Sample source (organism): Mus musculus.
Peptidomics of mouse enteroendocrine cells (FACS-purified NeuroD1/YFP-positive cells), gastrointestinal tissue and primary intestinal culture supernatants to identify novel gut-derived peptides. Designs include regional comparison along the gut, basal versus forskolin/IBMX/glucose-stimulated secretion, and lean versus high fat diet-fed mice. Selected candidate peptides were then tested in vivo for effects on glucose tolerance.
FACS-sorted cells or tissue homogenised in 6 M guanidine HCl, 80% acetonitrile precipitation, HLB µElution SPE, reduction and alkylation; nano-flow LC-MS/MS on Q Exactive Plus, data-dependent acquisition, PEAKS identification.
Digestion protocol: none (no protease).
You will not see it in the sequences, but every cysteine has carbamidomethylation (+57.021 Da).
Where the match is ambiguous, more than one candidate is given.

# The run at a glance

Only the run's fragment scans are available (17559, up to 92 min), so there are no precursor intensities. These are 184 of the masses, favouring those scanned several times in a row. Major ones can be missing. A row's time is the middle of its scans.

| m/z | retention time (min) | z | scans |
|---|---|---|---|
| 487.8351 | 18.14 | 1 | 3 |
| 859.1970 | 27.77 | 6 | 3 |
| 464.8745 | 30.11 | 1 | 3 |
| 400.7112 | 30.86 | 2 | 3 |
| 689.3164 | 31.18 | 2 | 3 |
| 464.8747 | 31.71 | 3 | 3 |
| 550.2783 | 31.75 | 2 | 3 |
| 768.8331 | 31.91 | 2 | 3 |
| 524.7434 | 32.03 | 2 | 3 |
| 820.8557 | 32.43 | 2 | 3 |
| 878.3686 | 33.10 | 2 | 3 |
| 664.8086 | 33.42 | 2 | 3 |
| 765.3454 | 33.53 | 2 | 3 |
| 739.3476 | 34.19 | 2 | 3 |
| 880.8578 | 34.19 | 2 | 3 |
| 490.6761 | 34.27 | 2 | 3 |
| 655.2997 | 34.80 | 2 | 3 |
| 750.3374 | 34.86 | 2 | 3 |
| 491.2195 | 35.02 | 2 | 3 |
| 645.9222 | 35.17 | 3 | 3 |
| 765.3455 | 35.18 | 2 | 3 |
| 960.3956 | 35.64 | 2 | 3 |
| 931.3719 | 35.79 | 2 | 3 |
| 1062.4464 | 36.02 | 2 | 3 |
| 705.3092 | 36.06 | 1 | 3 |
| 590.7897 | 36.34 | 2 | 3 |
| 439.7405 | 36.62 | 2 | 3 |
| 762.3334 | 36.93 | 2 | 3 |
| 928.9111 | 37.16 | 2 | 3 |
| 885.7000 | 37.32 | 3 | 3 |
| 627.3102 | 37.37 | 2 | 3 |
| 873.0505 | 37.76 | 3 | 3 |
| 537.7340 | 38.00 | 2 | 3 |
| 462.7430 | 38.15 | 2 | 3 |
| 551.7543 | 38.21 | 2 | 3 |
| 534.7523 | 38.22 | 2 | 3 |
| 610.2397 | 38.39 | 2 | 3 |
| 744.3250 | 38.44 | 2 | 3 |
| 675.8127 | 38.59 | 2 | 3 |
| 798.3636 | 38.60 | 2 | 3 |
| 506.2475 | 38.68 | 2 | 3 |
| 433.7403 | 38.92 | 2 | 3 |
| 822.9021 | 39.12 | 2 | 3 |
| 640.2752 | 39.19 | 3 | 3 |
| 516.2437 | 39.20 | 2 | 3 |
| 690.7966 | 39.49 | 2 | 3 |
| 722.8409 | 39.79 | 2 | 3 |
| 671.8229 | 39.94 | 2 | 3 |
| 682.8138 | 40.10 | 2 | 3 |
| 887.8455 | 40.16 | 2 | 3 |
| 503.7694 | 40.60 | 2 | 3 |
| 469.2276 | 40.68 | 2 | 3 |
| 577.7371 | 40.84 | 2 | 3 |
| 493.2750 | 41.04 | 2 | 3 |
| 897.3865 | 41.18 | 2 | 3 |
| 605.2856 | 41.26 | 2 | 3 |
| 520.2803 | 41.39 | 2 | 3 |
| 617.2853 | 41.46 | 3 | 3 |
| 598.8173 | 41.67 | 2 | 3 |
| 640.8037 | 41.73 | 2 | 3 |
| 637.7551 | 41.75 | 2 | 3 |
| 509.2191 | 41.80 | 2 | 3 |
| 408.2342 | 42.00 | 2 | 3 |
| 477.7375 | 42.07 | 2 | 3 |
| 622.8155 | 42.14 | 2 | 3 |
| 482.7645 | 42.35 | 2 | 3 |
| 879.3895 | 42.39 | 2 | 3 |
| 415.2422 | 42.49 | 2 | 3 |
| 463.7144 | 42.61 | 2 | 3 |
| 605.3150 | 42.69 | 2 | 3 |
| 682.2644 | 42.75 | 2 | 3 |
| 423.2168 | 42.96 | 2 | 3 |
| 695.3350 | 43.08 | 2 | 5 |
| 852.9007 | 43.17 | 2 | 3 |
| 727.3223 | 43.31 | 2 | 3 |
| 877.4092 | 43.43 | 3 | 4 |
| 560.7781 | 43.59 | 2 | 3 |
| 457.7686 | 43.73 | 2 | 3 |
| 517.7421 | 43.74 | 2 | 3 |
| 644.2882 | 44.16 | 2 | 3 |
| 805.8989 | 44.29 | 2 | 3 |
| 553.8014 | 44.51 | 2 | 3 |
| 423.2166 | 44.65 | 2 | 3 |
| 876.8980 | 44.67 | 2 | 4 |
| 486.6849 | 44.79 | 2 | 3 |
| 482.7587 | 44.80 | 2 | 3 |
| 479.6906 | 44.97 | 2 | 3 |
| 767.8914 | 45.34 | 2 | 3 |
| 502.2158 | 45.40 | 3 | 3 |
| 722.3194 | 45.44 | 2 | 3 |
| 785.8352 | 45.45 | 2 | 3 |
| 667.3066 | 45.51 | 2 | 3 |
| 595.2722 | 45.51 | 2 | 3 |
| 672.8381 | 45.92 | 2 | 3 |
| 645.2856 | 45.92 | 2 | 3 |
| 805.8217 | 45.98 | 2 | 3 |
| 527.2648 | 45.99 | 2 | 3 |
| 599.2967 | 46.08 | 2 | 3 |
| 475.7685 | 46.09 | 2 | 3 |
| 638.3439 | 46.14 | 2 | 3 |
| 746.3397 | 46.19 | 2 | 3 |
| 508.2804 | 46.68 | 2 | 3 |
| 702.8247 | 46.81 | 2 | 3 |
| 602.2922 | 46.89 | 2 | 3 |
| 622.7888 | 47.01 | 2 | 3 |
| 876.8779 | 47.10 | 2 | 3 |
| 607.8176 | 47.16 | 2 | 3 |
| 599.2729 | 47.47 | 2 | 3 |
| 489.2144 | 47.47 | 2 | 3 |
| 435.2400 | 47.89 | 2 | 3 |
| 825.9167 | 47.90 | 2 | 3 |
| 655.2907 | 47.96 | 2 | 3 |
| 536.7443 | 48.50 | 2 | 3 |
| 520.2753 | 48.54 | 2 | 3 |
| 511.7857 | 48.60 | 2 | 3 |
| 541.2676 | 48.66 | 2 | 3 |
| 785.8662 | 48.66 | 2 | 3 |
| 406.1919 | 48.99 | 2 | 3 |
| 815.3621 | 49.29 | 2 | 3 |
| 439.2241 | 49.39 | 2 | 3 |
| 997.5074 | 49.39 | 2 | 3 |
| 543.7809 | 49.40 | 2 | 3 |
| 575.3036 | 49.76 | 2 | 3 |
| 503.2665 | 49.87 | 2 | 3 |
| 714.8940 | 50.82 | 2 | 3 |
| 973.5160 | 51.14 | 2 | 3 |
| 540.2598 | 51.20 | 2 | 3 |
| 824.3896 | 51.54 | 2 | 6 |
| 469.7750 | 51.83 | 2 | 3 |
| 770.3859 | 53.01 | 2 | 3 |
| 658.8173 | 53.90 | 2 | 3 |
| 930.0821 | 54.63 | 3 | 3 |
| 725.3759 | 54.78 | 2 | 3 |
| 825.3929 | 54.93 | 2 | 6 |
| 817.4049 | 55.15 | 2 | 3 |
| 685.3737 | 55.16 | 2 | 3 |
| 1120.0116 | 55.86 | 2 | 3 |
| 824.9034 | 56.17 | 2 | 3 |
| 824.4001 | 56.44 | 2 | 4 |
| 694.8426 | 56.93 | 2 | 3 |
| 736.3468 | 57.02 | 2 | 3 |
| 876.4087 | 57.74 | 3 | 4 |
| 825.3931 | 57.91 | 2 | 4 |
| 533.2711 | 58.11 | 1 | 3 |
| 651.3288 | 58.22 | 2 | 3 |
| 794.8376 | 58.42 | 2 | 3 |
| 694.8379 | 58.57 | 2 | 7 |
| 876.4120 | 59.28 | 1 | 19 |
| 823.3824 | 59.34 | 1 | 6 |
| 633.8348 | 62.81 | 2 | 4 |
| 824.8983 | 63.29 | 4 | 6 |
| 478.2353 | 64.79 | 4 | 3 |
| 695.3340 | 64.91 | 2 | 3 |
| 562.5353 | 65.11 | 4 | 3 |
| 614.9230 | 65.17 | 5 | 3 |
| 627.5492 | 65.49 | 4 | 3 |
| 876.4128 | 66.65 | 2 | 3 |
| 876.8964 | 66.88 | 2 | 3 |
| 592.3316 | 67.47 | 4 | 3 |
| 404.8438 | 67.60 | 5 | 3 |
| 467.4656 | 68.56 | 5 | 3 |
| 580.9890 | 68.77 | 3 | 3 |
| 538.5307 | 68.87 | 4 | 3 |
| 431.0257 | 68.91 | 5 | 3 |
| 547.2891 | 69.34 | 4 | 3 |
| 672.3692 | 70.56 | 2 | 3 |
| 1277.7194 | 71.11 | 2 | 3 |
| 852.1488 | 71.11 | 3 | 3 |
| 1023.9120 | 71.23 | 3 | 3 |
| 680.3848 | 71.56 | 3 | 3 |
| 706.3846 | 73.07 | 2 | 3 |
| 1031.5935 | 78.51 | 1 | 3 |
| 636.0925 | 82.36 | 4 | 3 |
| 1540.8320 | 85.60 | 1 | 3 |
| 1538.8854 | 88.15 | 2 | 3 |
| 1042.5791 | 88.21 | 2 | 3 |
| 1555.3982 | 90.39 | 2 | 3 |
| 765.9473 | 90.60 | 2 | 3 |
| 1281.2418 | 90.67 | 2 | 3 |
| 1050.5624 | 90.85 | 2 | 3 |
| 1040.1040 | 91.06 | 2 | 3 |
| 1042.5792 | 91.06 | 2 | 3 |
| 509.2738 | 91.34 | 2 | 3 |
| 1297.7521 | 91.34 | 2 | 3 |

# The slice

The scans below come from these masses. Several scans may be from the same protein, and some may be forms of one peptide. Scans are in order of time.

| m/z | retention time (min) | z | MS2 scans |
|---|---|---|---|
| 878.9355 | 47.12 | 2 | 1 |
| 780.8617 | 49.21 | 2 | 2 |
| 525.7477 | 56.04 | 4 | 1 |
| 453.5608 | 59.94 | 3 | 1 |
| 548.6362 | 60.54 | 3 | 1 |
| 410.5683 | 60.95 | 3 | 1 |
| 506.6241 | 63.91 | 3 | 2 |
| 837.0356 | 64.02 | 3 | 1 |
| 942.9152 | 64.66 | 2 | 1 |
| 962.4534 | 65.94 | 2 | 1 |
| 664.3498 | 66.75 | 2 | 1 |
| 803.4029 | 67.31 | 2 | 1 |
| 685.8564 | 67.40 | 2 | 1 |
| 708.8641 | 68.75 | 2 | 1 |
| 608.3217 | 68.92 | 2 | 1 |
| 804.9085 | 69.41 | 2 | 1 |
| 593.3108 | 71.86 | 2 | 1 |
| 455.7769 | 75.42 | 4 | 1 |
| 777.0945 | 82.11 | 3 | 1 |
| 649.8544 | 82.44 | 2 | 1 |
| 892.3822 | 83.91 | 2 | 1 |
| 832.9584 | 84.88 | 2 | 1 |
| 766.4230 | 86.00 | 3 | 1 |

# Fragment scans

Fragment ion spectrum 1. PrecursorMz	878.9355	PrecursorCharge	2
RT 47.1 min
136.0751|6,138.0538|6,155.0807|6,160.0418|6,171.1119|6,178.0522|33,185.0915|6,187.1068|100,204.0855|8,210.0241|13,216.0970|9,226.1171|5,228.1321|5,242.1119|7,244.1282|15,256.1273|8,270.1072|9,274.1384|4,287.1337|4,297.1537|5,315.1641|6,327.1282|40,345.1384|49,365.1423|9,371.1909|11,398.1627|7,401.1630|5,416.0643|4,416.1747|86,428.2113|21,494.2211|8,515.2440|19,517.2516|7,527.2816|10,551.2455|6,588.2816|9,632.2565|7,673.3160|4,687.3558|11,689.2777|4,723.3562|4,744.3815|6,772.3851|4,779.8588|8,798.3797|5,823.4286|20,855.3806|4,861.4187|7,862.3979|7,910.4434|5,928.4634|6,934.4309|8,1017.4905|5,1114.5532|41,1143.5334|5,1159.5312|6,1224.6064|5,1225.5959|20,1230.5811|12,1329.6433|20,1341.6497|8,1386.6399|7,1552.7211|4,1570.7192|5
Fragment matches: 155.08 (internal-PG), 171.11 (internal-AV), 185.09 (internal-PS), 187.11 (y(2)), 216.10 (internal-ASG), 226.12 (internal-QP), 228.13 (internal-VQ), 242.11 (internal-GPS), 256.13 (y(3)-H2O), 270.11 (b(3)-H2O), 274.14 (y(3)), 287.13 (internal-ASGA), 297.15 (internal-PGAA), 315.16 (internal-SGAV), 327.13 (b(4)-H2O), 345.14 (b(4)), 371.19 (y(4)), 398.16 (b(5)-H2O), 416.17 (b(5)), 428.21 (y(5)), 515.24 (b(6)), 517.25 (internal-PGHPGA), 527.28 (y(6)), 823.43 (y(10)), 934.43 (b(10)), 1114.55 (y(13)), 1159.53 (b(13)), 1224.61 (y(14)-H2O), 1225.60 (y(14)-NH3), 1230.58 (b(14)), 1329.64 (b(15))
Assignment: [Acetyl]-SASGAVQPGHPGAAVGPSPA (prob. 0.99)
Source protein: Zinc finger protein ZPR1 (Zpr1, Q62384)

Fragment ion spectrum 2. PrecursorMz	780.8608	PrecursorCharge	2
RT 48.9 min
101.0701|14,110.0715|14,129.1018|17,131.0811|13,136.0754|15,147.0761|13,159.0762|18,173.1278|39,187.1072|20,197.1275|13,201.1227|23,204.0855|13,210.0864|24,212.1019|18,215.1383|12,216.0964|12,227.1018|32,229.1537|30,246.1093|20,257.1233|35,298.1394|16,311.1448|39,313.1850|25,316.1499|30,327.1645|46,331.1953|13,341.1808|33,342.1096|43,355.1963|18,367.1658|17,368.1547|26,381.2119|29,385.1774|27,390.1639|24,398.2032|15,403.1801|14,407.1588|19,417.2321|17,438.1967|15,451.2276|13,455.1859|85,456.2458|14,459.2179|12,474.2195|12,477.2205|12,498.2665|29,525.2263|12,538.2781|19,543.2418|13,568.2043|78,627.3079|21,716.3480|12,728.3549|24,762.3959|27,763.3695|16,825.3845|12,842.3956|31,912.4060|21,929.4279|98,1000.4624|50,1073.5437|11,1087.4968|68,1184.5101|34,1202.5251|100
Fragment matches: 101.07 (Imm-Q), 110.07 (Imm-H), 131.08 (a(2)), 159.08 (b(2)), 173.13 (internal-SI-CO), 201.12 (internal-SI), 216.10 (internal-NT), 246.11 (b(3)), 257.12 (y(2)), 298.14 (internal-SID-H2O), 316.15 (internal-SID), 341.18 (b(4)-H2O), 367.17 (y(3)-H2O), 368.15 (y(3)-NH3), 385.18 (y(3)), 403.18 (internal-SSID), 474.22 (b(5)), 498.27 (y(4)), 543.24 (b(6)-H2O), 627.31 (y(5)), 728.35 (y(6)), 842.40 (y(7)), 912.41 (y(8)-NH3), 929.43 (y(8)), 1000.46 (y(9)), 1087.50 (y(10)), 1184.51 (y(11)-H2O), 1202.53 (y(11))
Assignment: ASSIDSASNTELQTH (prob. 0.99)
Source protein: Lipopolysaccharide-responsive and beige-like anchor protein (Lrba, Q9ESE1)

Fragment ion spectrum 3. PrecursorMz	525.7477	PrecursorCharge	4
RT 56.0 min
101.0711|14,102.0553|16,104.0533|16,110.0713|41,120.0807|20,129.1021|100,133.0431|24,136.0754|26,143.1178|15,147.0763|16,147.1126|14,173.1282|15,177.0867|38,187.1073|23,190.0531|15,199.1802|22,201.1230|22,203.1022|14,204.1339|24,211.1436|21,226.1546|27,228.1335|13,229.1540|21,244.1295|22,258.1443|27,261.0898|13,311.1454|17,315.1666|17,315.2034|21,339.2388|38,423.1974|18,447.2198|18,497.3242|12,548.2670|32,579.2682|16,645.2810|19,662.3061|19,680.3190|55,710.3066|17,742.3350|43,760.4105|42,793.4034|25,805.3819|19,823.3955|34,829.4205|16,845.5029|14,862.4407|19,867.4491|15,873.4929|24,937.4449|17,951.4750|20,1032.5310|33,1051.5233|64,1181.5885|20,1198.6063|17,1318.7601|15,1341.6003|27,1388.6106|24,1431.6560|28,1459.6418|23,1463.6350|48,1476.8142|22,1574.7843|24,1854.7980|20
Fragment matches: 101.07 (Imm-Q), 102.06 (Imm-E), 110.07 (Imm-H), 129.10 (y(1)-H2O), 133.04 (Imm-C(cam)), 147.11 (y(1)), 187.11 (y(2)-NH3), 204.13 (y(2)), 228.13 (b(2)), 315.17 (y(3)-H2O), 447.22 (y(4)), 548.27 (y(5)), 579.27 (y(15)+++), 645.28 (y(6)-NH3), 662.31 (y(6)), 710.31 (b(6)), 742.34 (y(7)-NH3), 805.38 (b(7)-H2O), 823.40 (b(7)), 951.48 (b(8)), 1181.59 (b(10)), 1341.60 (b(11)), 1854.80 (y(16)-H2O)
Assignment: VQHEDTIKTECPNTNEGK (prob. 0.99)
Source protein: MICOS complex subunit Mic60 (Immt, Q8CAQ8)

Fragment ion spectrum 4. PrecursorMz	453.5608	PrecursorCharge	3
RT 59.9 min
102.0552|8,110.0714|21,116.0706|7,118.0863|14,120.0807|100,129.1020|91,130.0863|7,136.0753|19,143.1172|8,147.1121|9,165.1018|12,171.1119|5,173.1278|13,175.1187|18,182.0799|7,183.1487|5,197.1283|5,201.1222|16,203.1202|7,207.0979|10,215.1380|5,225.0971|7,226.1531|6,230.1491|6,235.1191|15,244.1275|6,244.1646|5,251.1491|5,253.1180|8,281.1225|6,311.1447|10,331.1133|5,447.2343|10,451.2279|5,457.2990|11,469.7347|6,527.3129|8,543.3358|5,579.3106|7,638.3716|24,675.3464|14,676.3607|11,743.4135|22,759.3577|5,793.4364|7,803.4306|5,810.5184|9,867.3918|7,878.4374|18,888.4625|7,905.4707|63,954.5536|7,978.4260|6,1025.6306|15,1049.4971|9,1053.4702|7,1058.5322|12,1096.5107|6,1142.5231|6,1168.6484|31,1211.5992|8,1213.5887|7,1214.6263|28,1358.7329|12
Fragment matches: 110.07 (Imm-H), 118.09 (y(1)), 120.08 (Imm-F), 244.16 (y(5)++), 1053.47 (b(10)-H2O), 1142.52 (b(11)), 1211.60 (y(12))
Assignment: FQSHDAADKAAVV (prob. 0.90)
Source protein: Heterogeneous nuclear ribonucleoprotein A0 (Hnrnpa0, Q9CX86)

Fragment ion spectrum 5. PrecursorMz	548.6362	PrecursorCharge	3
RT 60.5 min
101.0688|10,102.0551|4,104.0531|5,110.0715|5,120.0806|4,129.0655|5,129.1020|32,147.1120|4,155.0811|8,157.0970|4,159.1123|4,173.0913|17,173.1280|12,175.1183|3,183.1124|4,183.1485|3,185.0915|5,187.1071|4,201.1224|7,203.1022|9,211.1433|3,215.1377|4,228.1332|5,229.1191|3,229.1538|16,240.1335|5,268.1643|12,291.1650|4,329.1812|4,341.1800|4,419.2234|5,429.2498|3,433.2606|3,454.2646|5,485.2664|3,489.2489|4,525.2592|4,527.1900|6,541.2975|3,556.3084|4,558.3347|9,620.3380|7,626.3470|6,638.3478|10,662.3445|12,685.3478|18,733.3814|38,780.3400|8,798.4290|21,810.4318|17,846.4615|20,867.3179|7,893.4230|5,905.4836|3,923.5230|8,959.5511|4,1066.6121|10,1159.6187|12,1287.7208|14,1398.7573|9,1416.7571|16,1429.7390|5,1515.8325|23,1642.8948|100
Fragment matches: 102.06 (Imm-E), 129.07 (b(2)), 129.10 (y(1)-H2O), 147.11 (y(1)), 187.11 (y(2)-NH3), 228.13 (b(3)), 291.17 (y(3)), 329.18 (internal-EKA), 419.22 (y(4)), 485.27 (b(5)), 556.31 (b(6)), 662.34 (y(6)), 685.35 (b(7)), 733.38 (y(7)), 798.43 (b(8)), 846.46 (y(8)), 959.55 (y(9)), 1159.62 (y(11)), 1287.72 (y(12)), 1398.76 (y(13)-H2O), 1416.76 (y(13)), 1515.83 (y(14))
Assignment: GAVEKAEIIADKQSGK (prob. 0.99)
Source protein: Heterogeneous nuclear ribonucleoprotein A0 (Hnrnpa0, Q9CX86)

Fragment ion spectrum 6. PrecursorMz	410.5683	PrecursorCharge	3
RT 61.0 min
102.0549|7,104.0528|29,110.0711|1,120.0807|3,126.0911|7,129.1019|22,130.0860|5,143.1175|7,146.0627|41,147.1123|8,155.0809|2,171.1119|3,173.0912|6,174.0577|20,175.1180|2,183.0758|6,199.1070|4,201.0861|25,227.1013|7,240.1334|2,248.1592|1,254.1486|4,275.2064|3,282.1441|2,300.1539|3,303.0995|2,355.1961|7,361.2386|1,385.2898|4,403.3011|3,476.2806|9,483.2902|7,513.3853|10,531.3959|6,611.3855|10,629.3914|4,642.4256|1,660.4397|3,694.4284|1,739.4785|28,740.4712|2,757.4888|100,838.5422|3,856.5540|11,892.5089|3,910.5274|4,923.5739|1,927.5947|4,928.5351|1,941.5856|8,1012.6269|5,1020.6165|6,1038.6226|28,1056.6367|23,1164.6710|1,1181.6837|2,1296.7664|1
Fragment matches: 102.05 (Imm-E), 104.05 (Imm-M), 129.10 (y(1)-H2O), 130.09 (y(1)-NH3), 143.12 (internal-AV-CO), 146.06 (a(1)), 147.11 (y(1)), 171.11 (internal-AV), 173.09 (internal-EA-CO), 174.06 (b(1)), 183.08 (internal-EA-H2O), 199.11 (internal-PE-CO), 201.09 (internal-EA), 227.10 (internal-PE), 275.21 (y(2)), 282.14 (internal-EAV-H2O), 300.15 (internal-EAV), 303.10 (b(2)), 355.20 (internal-PEK), 385.29 (y(3)-H2O), 403.30 (y(3)), 483.29 (internal-PEKK), 513.39 (y(4)-H2O), 531.40 (y(4)), 611.39 (internal-PEKKK), 642.43 (y(5)-H2O), 660.44 (y(5)), 739.48 (y(6)-H2O), 757.49 (y(6)), 838.54 (y(7)-H2O), 856.55 (y(7)), 927.59 (y(8)), 1038.62 (y(9)-H2O), 1056.64 (y(9))
Assignment: [Acetyl]-MEAVPEKKKK (prob. 0.99)
Source protein: Large ribosomal subunit protein uL30 (Rpl7, P14148)

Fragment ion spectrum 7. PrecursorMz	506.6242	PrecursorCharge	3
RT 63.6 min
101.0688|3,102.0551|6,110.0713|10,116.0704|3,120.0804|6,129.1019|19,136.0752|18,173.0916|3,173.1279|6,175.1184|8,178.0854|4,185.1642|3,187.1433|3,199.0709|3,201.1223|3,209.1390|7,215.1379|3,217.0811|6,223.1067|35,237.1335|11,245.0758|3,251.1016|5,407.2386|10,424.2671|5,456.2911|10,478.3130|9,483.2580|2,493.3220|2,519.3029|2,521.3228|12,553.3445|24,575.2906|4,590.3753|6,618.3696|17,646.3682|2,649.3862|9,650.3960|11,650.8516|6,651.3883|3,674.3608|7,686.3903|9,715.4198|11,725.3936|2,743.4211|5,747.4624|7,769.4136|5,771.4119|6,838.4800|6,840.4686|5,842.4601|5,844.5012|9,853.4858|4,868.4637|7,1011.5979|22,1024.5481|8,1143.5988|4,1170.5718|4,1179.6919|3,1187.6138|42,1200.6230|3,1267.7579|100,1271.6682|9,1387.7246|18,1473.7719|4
Fragment matches: 136.08 (Imm-Y), 175.12 (y(1)), 223.11 (a(2)), 251.10 (b(2)), 424.27 (internal-PARV), 456.29 (y(4)), 483.26 (b(9)++), 553.34 (y(5)), 575.29 (b(5)), 618.37 (internal-PARVPP), 646.37 (a(6)), 650.40 (y(6)), 674.36 (b(6)), 743.42 (a(7)), 771.41 (b(7)), 840.47 (a(8)), 844.50 (y(8)), 868.46 (b(8)), 1267.76 (y(12))
Assignment: SYPARVPPPPPIAR (prob. 0.99)
Source protein: Heterogeneous nuclear ribonucleoproteins C1/C2 (Hnrnpc, Q9Z204)

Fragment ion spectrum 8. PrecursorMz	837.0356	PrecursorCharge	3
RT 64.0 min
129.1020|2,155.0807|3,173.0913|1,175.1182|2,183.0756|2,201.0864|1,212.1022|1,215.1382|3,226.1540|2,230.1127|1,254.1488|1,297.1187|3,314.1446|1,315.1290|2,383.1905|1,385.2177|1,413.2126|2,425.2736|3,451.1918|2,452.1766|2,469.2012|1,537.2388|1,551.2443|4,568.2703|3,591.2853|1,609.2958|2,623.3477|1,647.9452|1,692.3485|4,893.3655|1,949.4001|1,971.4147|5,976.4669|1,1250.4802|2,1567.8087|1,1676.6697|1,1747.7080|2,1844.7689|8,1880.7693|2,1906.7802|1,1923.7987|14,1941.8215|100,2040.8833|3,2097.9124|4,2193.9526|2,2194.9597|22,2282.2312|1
Fragment matches: 155.08 (internal-PG), 173.09 (a(2)), 175.12 (y(1)), 183.08 (b(2)-H2O), 201.09 (b(2)), 212.10 (internal-NP), 254.15 (internal-PGV), 297.12 (b(3)-H2O), 315.13 (b(3)), 451.19 (b(5)-H2O), 452.18 (b(5)-NH3), 469.20 (b(5)), 551.24 (b(6)-NH3), 568.27 (b(6)), 692.35 (y(5)), 971.41 (y(18)++), 1676.67 (y(15)), 1747.71 (y(16)), 1844.77 (y(17)), 1923.80 (y(18)-H2O), 1941.82 (y(18)), 2040.88 (y(19)), 2097.91 (y(20)), 2194.96 (y(21))
Assignment: EANPGVPPATMSGSMMGSDMRTER (prob. 0.90)
Source protein: Splicing factor, proline- and glutamine-rich (Sfpq, Q8VIJ6)

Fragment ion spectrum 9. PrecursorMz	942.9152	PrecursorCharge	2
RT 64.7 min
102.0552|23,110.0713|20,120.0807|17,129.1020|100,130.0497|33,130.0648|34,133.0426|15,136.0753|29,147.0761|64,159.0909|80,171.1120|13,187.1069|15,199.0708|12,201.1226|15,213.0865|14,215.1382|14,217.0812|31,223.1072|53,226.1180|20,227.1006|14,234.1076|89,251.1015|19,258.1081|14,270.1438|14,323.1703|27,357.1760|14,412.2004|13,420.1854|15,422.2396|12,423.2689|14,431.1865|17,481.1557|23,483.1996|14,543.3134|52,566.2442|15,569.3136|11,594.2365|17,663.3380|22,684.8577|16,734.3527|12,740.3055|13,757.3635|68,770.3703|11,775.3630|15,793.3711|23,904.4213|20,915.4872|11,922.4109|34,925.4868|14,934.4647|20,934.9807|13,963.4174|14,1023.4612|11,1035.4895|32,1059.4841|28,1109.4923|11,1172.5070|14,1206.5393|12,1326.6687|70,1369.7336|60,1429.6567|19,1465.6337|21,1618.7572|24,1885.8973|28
Fragment matches: 102.06 (Imm-E), 130.05 (y(1)-NH3), 136.08 (Imm-Y), 147.08 (y(1)), 159.09 (Imm-W), 217.08 (y(2)-NH3), 223.11 (a(2)), 234.11 (y(2)), 251.10 (b(2)), 420.19 (y(3)), 481.16 (b(4)), 566.24 (a(5)), 594.24 (b(5)), 775.36 (b(7)-H2O), 793.37 (b(7)), 922.41 (b(8)), 963.42 (y(9)), 1035.49 (b(9)), 1465.63 (b(14))
Assignment: SYDDLKAELGNSGDWSQ (prob. 0.99)
Source protein: Villin-1 (Vil1, Q62468)

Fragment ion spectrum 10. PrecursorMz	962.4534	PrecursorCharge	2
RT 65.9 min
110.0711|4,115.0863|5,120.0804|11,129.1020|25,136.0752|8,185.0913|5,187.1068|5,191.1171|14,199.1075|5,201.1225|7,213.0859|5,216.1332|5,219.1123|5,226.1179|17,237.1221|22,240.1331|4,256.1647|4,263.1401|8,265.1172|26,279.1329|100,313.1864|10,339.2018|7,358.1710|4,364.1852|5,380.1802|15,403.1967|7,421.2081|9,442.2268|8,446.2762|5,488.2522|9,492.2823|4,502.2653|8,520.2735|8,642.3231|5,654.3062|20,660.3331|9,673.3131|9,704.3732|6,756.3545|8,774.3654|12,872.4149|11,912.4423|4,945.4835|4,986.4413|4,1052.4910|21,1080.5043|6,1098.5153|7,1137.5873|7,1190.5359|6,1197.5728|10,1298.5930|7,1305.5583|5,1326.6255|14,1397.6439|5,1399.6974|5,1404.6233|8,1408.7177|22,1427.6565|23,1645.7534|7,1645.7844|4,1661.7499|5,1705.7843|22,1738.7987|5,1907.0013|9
Fragment matches: 136.08 (Imm-Y), 237.12 (a(2)), 263.14 (y(2)), 265.12 (b(2)), 364.19 (b(3)), 403.20 (b(4)-H2O), 421.21 (b(4)), 488.25 (y(4)), 492.28 (a(5)), 502.27 (b(5)-H2O), 520.27 (b(5)), 1190.54 (y(11)), 1305.56 (y(12)), 1404.62 (y(13)), 1661.75 (b(16))
Assignment: TYVGVVDGEKEGDSPQLM (prob. 0.90)
Source protein: Villin-1 (Vil1, Q62468)

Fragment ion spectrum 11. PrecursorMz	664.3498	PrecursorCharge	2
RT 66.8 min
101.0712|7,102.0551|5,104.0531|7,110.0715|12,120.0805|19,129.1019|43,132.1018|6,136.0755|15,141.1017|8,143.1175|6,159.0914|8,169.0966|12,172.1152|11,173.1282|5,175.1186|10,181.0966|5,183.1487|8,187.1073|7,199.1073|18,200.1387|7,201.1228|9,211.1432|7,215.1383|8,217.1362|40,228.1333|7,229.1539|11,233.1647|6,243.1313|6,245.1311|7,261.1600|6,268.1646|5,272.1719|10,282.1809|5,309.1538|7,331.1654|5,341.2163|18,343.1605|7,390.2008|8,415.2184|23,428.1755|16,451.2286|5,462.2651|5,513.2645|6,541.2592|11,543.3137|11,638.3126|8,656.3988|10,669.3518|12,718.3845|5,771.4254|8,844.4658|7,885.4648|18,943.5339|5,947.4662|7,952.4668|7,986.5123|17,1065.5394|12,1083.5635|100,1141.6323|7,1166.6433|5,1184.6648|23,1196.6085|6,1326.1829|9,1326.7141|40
Fragment matches: 102.06 (Imm-E), 104.05 (Imm-M), 132.10 (y(1)), 217.14 (a(2)), 243.13 (y(2)-H2O), 245.13 (b(2)), 343.16 (internal-NDL), 415.22 (y(4)), 428.18 (internal-PTND), 541.26 (internal-PTNDL), 543.31 (y(5)), 656.40 (y(6)), 669.35 (internal-PTNDLK), 771.43 (y(7)), 885.46 (y(8)), 986.51 (y(9)), 1083.56 (y(10)), 1196.61 (b(11))
Assignment: MIPTNDLKPGEL (prob. 0.99)
Source protein: Cytochrome c oxidase subunit 2 (Mtco2, P00405)

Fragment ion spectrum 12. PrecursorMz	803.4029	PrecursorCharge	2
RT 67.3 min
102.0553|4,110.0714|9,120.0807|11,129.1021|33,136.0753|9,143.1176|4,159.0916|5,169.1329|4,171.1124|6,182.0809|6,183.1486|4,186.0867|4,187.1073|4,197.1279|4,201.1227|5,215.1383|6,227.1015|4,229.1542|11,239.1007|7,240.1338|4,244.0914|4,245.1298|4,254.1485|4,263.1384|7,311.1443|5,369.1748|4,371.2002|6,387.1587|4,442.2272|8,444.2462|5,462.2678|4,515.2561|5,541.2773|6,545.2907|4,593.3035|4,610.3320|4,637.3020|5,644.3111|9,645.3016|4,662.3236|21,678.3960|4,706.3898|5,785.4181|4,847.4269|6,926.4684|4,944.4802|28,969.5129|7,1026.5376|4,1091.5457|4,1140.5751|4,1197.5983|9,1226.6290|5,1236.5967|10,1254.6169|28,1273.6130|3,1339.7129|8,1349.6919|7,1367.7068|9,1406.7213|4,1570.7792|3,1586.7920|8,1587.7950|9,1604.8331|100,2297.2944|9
Fragment matches: 120.08 (Imm-F), 136.08 (Imm-Y), 182.08 (y(1)), 239.10 (y(2)), 371.20 (internal-GGQK), 387.16 (b(5)), 515.26 (b(6)), 610.33 (y(13)++), 644.31 (b(7)-H2O), 645.30 (b(7)-NH3), 662.32 (b(7)), 847.43 (y(10)), 944.48 (y(11)), 969.51 (b(10)), 1026.54 (b(11)), 1091.55 (y(12)), 1140.58 (b(13)), 1197.60 (b(14)), 1226.63 (a(15)), 1236.60 (b(15)-H2O), 1254.62 (b(15)), 1339.71 (a(16)), 1349.69 (b(16)-H2O), 1367.71 (b(16)), 1406.72 (b(17)-H2O)
Assignment: GSGGQKFPPLGGGGGIGY (prob. 0.99)
Source protein: Splicing factor, proline- and glutamine-rich (Sfpq, Q8VIJ6)

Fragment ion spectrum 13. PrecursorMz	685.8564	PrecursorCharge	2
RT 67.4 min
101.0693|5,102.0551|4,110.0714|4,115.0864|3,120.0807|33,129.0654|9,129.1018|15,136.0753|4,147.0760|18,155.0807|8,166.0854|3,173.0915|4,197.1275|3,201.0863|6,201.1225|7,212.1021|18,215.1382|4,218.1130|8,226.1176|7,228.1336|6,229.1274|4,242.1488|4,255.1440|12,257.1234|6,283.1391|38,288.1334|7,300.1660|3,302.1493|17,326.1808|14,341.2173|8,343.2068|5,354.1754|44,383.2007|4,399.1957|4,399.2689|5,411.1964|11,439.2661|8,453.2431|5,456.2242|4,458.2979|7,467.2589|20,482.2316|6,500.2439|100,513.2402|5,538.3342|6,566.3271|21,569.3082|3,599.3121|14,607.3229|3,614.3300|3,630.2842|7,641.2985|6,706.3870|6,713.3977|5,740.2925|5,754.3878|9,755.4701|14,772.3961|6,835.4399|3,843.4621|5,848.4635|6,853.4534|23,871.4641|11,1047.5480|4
Fragment matches: 120.08 (Imm-F), 129.07 (y(2)-H2O), 147.08 (y(2)), 212.10 (internal-PGG), 218.11 (y(3)), 226.12 (internal-PGA), 242.15 (internal-GAL), 257.12 (internal-GAGA), 283.14 (internal-PGAG), 288.13 (b(3)-H2O), 302.15 (internal-FPG), 341.22 (internal-GALV), 354.18 (internal-PGAGA), 411.20 (internal-PGGAAG), 467.26 (internal-PGAGAL), 500.24 (y(7)), 513.24 (b(6)-H2O), 599.31 (y(8)), 641.30 (b(8)-H2O), 754.39 (b(9)-H2O), 772.40 (b(9)), 853.45 (b(10)-H2O), 871.46 (b(10))
Assignment: GTFPGAGALVPGGAAGA (prob. 0.90)
Source protein: Elastin (Eln, P54320)

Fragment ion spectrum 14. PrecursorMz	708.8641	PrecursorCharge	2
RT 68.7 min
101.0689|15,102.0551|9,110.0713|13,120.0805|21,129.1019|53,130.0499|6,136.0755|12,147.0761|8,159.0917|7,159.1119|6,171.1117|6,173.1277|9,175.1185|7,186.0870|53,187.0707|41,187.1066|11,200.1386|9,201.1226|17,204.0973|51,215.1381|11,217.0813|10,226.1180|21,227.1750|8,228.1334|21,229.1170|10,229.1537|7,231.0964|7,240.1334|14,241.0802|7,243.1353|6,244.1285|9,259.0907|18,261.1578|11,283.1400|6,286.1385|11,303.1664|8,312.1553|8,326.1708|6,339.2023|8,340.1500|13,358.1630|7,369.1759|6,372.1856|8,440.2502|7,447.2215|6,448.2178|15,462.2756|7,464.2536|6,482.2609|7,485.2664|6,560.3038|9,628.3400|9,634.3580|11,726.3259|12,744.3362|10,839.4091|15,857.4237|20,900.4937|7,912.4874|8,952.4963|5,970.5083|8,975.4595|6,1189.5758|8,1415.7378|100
Fragment matches: 102.06 (a(1)), 186.09 (y(2)-H2O), 187.07 (y(2)-NH3), 204.10 (y(2)), 226.12 (internal-GSV-H2O), 231.10 (a(2)), 241.08 (b(2)-H2O), 244.13 (internal-GSV), 259.09 (b(2)), 286.14 (y(3)-NH3), 303.17 (y(3)), 340.15 (b(3)-H2O), 358.16 (b(3)), 372.19 (y(4)-H2O), 447.22 (y(5)), 560.30 (y(6)), 726.33 (b(7)-H2O), 744.34 (b(7)), 839.41 (b(8)-H2O), 857.42 (b(8)), 952.50 (b(9)-H2O), 970.51 (b(9))
Assignment: EEVEGSLLLGSVQG (prob. 0.99)
Source protein: Apolipoprotein C-III (Apoc3, P33622)

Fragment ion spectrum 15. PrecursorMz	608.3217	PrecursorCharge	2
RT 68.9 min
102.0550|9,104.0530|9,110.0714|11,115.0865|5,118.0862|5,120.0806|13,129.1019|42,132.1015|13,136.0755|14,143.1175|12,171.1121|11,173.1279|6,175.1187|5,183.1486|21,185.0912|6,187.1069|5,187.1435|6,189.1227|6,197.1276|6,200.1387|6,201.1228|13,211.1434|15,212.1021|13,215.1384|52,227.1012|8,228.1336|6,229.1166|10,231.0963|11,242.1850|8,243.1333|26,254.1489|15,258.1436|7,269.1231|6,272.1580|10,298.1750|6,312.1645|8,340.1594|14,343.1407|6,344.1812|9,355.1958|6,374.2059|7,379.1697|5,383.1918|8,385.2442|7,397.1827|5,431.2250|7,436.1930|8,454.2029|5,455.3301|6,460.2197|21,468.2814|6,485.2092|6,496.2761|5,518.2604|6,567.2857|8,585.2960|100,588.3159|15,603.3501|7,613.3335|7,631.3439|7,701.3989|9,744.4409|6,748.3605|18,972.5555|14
Fragment matches: 132.10 (y(1)), 136.08 (Imm-Y), 143.12 (a(2)), 171.11 (b(2)), 189.12 (y(2)), 212.10 (internal-PGG), 228.13 (y(3)-H2O), 258.14 (b(3)), 269.12 (internal-PGGG), 298.18 (internal-LSP), 340.16 (internal-PGGGA), 355.20 (b(4)), 374.21 (y(5)), 397.18 (internal-PGGGAG), 431.23 (y(6)), 468.28 (b(5)), 585.30 (y(8)), 603.35 (a(6)), 613.33 (b(6)-H2O), 631.34 (b(6)), 748.36 (y(9))
Assignment: GLSPIYPGGGAGGL (prob. 0.99)
Source protein: Elastin (Eln, P54320)

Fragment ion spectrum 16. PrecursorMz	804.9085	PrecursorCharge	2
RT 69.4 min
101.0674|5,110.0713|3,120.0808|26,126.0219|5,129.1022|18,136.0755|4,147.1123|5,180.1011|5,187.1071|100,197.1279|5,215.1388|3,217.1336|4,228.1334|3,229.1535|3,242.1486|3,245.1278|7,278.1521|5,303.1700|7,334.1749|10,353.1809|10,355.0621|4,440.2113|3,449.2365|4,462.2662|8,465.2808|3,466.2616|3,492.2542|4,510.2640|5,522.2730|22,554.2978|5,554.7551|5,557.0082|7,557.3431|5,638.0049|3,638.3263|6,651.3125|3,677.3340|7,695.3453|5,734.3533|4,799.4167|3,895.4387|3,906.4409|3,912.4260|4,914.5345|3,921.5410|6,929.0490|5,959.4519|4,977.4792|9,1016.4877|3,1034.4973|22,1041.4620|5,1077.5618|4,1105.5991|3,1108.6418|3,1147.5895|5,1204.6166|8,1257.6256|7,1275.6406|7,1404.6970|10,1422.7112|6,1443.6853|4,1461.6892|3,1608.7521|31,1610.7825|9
Fragment matches: 120.08 (Imm-F), 187.11 (y(2)), 217.13 (internal-FP-CO), 228.13 (internal-GGL), 242.15 (internal-AGL), 245.13 (internal-FP), 334.17 (y(3)), 492.25 (b(7)-H2O), 510.26 (b(7)), 677.33 (b(10)-H2O), 695.35 (b(10)), 734.35 (b(11)-H2O), 906.44 (b(13)), 977.48 (b(14)), 1016.49 (b(15)-H2O), 1034.50 (b(15)), 1147.59 (b(16)), 1257.63 (b(18)-H2O), 1275.64 (b(18)), 1404.70 (b(19)-H2O), 1422.71 (b(19))
Assignment: GAGPGGLGGAGPGAGLGAFPA (prob. 0.90)
Source protein: Elastin (Eln, P54320)

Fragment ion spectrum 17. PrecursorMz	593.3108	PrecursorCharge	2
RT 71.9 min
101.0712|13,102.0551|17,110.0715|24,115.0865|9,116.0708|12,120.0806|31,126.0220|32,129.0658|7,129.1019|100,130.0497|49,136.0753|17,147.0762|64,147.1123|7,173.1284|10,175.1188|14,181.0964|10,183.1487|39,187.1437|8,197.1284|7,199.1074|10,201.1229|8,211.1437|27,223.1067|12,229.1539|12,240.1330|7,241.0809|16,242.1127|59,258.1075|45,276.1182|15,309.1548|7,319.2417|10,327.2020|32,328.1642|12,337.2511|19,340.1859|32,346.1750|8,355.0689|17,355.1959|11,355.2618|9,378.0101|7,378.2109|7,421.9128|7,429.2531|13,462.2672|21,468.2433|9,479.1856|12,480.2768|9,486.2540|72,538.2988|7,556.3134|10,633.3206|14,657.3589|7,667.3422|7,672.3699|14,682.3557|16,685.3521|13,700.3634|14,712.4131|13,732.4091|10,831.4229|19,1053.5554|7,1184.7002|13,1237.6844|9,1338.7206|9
Fragment matches: 101.07 (Imm-Q), 102.06 (Imm-E), 120.08 (Imm-F), 129.07 (y(1)-H2O), 130.05 (y(1)-NH3), 147.08 (y(1)), 242.11 (b(3)), 258.11 (y(2)-H2O), 276.12 (y(2)), 327.20 (a(4)), 328.16 (internal-PTF-H2O), 340.19 (internal-PLE), 346.18 (internal-PTF), 355.20 (b(4)), 468.24 (y(4)-H2O), 486.25 (y(4)), 556.31 (internal-PLPTF), 633.32 (y(5)), 672.37 (a(7)), 682.36 (b(7)-H2O), 685.35 (internal-PTFPLE), 700.36 (b(7)), 831.42 (y(7))
Assignment: SGPLPTFPLEQ (prob. 0.98)
Source protein: Villin-1 (Vil1, Q62468)

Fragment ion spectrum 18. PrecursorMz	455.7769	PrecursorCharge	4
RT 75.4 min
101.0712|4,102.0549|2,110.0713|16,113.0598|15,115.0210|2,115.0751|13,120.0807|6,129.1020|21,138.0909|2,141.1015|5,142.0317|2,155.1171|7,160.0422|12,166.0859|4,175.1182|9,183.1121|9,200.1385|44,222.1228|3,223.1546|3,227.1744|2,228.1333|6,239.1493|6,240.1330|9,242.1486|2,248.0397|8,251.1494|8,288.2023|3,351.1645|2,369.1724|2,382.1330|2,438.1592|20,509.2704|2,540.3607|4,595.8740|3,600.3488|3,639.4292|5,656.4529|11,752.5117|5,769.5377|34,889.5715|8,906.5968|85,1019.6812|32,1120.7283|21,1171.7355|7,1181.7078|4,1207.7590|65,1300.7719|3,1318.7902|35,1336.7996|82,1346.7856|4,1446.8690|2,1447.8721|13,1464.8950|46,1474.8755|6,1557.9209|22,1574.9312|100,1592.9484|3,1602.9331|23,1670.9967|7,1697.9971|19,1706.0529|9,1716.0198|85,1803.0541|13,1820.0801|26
Fragment matches: 101.07 (Imm-Q), 102.05 (Imm-E), 110.07 (Imm-H), 175.12 (y(1)), 200.14 (a(2)), 223.15 (internal-LH-CO), 228.13 (b(2)), 242.15 (internal-IQ), 251.15 (internal-LH), 288.20 (y(2)), 540.36 (y(4)-NH3), 595.87 (y(10)-NH3++), 639.43 (y(5)-NH3), 656.45 (y(5)), 752.51 (y(6)-NH3), 769.54 (y(6)), 889.57 (y(7)-NH3), 906.60 (y(7)), 1019.68 (y(8)), 1120.73 (y(9)), 1207.76 (y(10)), 1318.79 (y(11)-H2O), 1336.80 (y(11)), 1447.87 (y(12)-NH3), 1464.90 (y(12)), 1574.93 (y(13)-H2O), 1592.95 (y(13)), 1820.08 (precursor)
Assignment: NIQKESTLHLVLRLR (prob. 0.99)
Source protein: Ubiquitin-ribosomal protein eS31 fusion protein (Rps27a, P62983) (or a close relative)

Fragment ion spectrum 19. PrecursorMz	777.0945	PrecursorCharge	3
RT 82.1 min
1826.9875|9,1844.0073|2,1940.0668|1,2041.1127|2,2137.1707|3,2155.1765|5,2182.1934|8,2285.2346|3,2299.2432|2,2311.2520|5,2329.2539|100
Fragment matches: 1826.99 (y(15)-NH3), 1844.01 (y(15)), 1940.07 (y(16)-NH3), 2041.11 (y(17)-NH3), 2137.17 (y(18)-H2O), 2155.18 (y(18)), 2329.25 (precursor)
Assignment: SSPTIPSRLYSLLFRRTSTF (prob. 0.60)
Source protein: Cytochrome b-c1 complex subunit 9 (Uqcr10, Q8R1I1), if the peptide is right

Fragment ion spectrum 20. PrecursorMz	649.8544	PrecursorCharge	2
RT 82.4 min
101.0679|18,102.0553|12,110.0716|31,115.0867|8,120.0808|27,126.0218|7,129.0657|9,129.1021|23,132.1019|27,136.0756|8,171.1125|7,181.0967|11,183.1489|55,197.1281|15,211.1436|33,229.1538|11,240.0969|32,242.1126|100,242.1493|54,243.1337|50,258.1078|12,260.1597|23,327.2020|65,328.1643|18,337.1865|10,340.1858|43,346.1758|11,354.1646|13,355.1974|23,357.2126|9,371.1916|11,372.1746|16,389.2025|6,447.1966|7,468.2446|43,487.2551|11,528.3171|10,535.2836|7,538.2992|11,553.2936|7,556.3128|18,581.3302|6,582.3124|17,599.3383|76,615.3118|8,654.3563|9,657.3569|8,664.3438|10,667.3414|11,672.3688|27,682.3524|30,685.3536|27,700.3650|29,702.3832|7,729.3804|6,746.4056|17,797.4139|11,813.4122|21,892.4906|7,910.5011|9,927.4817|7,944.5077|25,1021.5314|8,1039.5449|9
Compared with scan 17, this peptide measures about 113.09 Da heavier. The peaks in common include scan 17's b(3), b(4) and b(7). Moved by the same mass: scan 17's y(1) to 260.16 (y(2) here), y(2) to 389.20 (y(3) here), y(4) to 599.34 (y(5) here), y(5) to 746.41 (y(6) here), y(7) to 944.51 (y(8) here).
Fragment matches: 102.06 (Imm-E), 120.08 (Imm-F), 132.10 (y(1)), 183.15 (internal-PL-CO), 211.14 (internal-PL), 240.10 (internal-EQ-H2O), 242.11 (b(3)), 242.15 (y(2)-H2O), 243.13 (y(2)-NH3), 258.11 (internal-EQ), 260.16 (y(2)), 327.20 (a(4)), 328.16 (internal-PTF-H2O), 337.19 (b(4)-H2O), 340.19 (internal-PLE), 346.18 (internal-PTF), 355.20 (b(4)), 371.19 (y(3)-H2O), 372.17 (y(3)-NH3), 389.20 (y(3)), 468.24 (internal-PLEQ), 487.26 (internal-FPLE), 535.28 (b(6)-H2O), 553.29 (b(6)), 556.31 (internal-PLPTF), 581.33 (y(5)-H2O), 582.31 (y(5)-NH3), 599.34 (y(5)), 672.37 (a(7)), 682.35 (b(7)-H2O), 685.35 (internal-PTFPLE), 700.37 (b(7)), 729.38 (y(6)-NH3), 746.41 (y(6)), 797.41 (b(8)), 892.49 (b(9)-H2O), 910.50 (b(9)), 927.48 (y(8)-NH3), 944.51 (y(8)), 1021.53 (b(10)-H2O), 1039.54 (b(10))
Assignment: SGPLPTFPLEQL (prob. 0.99)
Source protein: Villin-1 (Vil1, Q62468)

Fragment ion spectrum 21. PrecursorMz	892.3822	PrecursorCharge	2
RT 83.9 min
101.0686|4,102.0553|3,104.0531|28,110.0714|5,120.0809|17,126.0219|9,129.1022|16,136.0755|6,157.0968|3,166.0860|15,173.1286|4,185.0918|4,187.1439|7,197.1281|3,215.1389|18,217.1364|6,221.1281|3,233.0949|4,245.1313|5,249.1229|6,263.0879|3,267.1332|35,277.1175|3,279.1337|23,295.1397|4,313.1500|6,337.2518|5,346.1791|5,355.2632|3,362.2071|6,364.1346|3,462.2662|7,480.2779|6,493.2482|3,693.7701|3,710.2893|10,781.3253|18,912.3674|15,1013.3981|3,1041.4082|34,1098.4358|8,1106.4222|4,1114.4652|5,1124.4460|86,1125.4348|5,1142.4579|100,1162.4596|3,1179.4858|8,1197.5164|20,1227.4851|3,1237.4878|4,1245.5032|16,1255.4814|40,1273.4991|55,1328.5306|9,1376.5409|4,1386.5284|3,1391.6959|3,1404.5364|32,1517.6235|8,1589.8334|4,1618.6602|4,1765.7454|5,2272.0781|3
Fragment matches: 102.06 (Imm-E), 104.05 (Imm-M), 110.07 (Imm-H), 120.08 (Imm-F), 157.10 (a(2)), 166.09 (y(1)), 185.09 (b(2)), 187.14 (internal-LT-CO), 197.13 (internal-LT-H2O), 215.14 (internal-LT), 217.14 (internal-ML-CO), 233.09 (internal-TM), 245.13 (internal-ML), 249.12 (y(2)-H2O), 263.09 (internal-MM), 267.13 (y(2)), 295.14 (b(3)-H2O), 313.15 (b(3)), 346.18 (internal-MLT), 362.21 (y(3)-H2O), 364.13 (internal-TMM), 493.25 (y(4)-H2O), 693.77 (b(12)-H2O++), 710.29 (b(6)), 781.33 (b(7)), 912.37 (b(8)), 1041.41 (b(9)), 1114.47 (a(10)), 1124.45 (b(10)-H2O), 1125.43 (b(10)-NH3), 1142.46 (b(10)), 1245.50 (a(11)), 1255.48 (b(11)-H2O), 1273.50 (b(11)), 1376.54 (a(12)), 1386.53 (b(12)-H2O), 1404.54 (b(12)), 1517.62 (b(13)), 1618.66 (b(14))
Assignment: PSQMEHAMETMMLTF (prob. 0.98)
Source protein: Protein S100-A10 (S100a10, P08207)

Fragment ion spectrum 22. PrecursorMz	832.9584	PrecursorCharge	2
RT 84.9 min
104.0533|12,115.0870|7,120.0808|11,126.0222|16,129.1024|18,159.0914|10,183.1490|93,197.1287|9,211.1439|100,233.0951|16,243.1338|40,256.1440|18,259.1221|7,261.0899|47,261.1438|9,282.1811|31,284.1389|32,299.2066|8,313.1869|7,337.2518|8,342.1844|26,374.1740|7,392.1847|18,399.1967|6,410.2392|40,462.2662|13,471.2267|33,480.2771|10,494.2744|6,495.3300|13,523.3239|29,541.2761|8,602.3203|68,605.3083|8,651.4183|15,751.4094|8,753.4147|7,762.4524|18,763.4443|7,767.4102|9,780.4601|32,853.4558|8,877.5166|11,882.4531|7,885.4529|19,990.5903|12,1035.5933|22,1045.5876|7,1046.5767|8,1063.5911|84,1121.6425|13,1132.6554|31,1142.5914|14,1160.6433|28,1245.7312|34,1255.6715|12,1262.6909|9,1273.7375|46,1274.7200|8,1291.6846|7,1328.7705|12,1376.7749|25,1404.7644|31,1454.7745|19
Fragment matches: 104.05 (Imm-M), 159.09 (Imm-W), 183.15 (a(2)), 211.14 (b(2)), 233.10 (internal-ME-CO), 243.13 (y(2)-H2O), 256.14 (internal-PW-CO), 261.09 (internal-ME), 261.14 (y(2)), 282.18 (b(3)), 284.14 (internal-PW), 313.19 (internal-LAQ), 342.18 (internal-PLM), 374.17 (y(3)-H2O), 392.18 (y(3)), 410.24 (b(4)), 471.23 (internal-PLME), 494.27 (internal-PWPL), 495.33 (a(5)), 523.32 (b(5)), 541.28 (internal-KEPW), 602.32 (y(5)), 651.42 (b(6)), 762.45 (b(7)-H2O), 767.41 (b(13)++), 780.46 (b(7)), 877.52 (b(8)), 885.45 (y(7)), 1035.59 (a(9)), 1045.59 (b(9)-H2O), 1063.59 (b(9)), 1132.66 (a(10)), 1142.59 (y(9)), 1160.64 (b(10)), 1245.73 (a(11)), 1255.67 (y(10)), 1273.74 (b(11)), 1376.77 (a(12)), 1404.76 (b(12)), 1454.77 (y(12))
Assignment: PLAQLKEPWPLMEL (prob. 0.99)
Source protein: Ribosomal protein S6 kinase alpha-1 (Rps6ka1, P18653)

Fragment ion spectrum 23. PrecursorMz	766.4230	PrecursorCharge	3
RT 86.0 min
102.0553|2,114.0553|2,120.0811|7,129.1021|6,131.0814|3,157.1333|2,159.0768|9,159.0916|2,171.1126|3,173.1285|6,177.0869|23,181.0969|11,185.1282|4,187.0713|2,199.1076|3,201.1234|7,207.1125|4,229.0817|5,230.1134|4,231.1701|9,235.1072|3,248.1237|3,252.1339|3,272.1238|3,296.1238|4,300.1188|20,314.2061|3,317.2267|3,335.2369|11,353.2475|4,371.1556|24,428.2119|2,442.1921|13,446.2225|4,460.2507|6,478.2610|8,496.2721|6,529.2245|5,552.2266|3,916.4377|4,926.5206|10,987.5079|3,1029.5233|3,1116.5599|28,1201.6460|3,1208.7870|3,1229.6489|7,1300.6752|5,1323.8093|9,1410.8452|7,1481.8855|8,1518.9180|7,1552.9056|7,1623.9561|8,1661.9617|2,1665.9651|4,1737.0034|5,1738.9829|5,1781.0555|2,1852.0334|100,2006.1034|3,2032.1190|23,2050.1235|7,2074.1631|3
Fragment matches: 114.06 (b(1)), 120.08 (Imm-F), 159.08 (y(2)-H2O), 171.11 (internal-PT-CO), 177.09 (y(2)), 181.10 (internal-PT-H2O), 187.07 (internal-DA), 199.11 (internal-PT), 229.08 (b(2)), 230.11 (y(3)-H2O), 248.12 (y(3)), 272.12 (a(3)), 300.12 (b(3)), 371.16 (b(4)), 428.21 (y(5)-H2O), 442.19 (b(5)), 446.22 (y(5)), 529.22 (b(6)), 926.52 (b(18)++), 987.51 (y(10)-H2O), 1665.97 (b(16)), 1737.00 (b(17)), 1852.03 (b(18)), 2032.12 (b(20)-H2O), 2050.12 (b(20))
Assignment: [Acetyl]-ADAAASPVGKRLLLLFADPTASA (prob. 0.99)
Source protein: Lysine-specific demethylase 3B (Kdm3b, Q6ZPY7)

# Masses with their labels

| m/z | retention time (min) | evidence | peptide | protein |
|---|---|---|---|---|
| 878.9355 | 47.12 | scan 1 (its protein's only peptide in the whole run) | [Acetyl]-SASGAVQPGHPGAAVGPSPA | Zpr1 (rests on one peptide) |
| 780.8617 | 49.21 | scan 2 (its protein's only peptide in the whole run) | ASSIDSASNTELQTH | Lrba (rests on one peptide) |
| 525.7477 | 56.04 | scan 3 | VQHEDTIKTECPNTNEGK | Immt |
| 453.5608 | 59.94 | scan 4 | FQSHDAADKAAVV | Hnrnpa0 |
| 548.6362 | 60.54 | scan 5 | GAVEKAEIIADKQSGK | Hnrnpa0 |
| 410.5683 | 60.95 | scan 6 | [Acetyl]-MEAVPEKKKK | Rpl7 |
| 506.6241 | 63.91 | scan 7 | SYPARVPPPPPIAR | Hnrnpc |
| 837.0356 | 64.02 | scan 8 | EANPGVPPATMSGSMMGSDMRTER | Sfpq |
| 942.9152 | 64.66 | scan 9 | SYDDLKAELGNSGDWSQ | Vil1 |
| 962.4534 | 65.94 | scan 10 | TYVGVVDGEKEGDSPQLM | Vil1 |
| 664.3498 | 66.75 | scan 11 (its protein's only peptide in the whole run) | MIPTNDLKPGEL | Mtco2 (rests on one peptide) |
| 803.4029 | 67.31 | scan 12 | GSGGQKFPPLGGGGGIGY | Sfpq |
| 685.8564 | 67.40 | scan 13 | GTFPGAGALVPGGAAGA | Eln |
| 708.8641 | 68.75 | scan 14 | EEVEGSLLLGSVQG | Apoc3 |
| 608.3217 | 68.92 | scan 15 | GLSPIYPGGGAGGL | Eln |
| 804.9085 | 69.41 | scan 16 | GAGPGGLGGAGPGAGLGAFPA | Eln |
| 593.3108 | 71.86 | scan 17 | SGPLPTFPLEQ | Vil1 |
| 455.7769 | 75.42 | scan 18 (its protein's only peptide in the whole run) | NIQKESTLHLVLRLR | Rps27a (or a close relative) (rests on one peptide) |
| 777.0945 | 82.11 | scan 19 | SSPTIPSRLYSLLFRRTSTF (uncertain) | Uqcr10, if the peptide is right |
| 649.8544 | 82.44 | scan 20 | SGPLPTFPLEQL | Vil1 |
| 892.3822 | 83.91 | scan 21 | PSQMEHAMETMMLTF | S100a10 |
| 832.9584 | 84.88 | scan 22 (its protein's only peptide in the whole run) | PLAQLKEPWPLMEL | Rps6ka1 (rests on one peptide) |
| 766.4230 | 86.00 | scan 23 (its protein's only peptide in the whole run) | [Acetyl]-ADAAASPVGKRLLLLFADPTASA | Kdm3b (rests on one peptide) |

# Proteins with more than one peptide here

- Scans 4 and 5: 2 peptides of Heterogeneous nuclear ribonucleoprotein A0 (Hnrnpa0, Q9CX86). These scans cover residues 122-137 and 146-158 of its 305 residues.
- Scans 8 and 12: 2 peptides of Splicing factor, proline- and glutamine-rich (Sfpq, Q8VIJ6). These scans cover residues 617-658 of its 699 residues.
- Scans 9, 10, 17 and 20: 4 peptides of Villin-1 (Vil1, Q62468). These scans cover residues 206-223, 724-740 and 761-772 of its 827 residues.
- Scans 13, 15 and 16: 3 peptides of Elastin (Eln, P54320). These scans cover residues 81-118 and 813-826 of its 860 residues.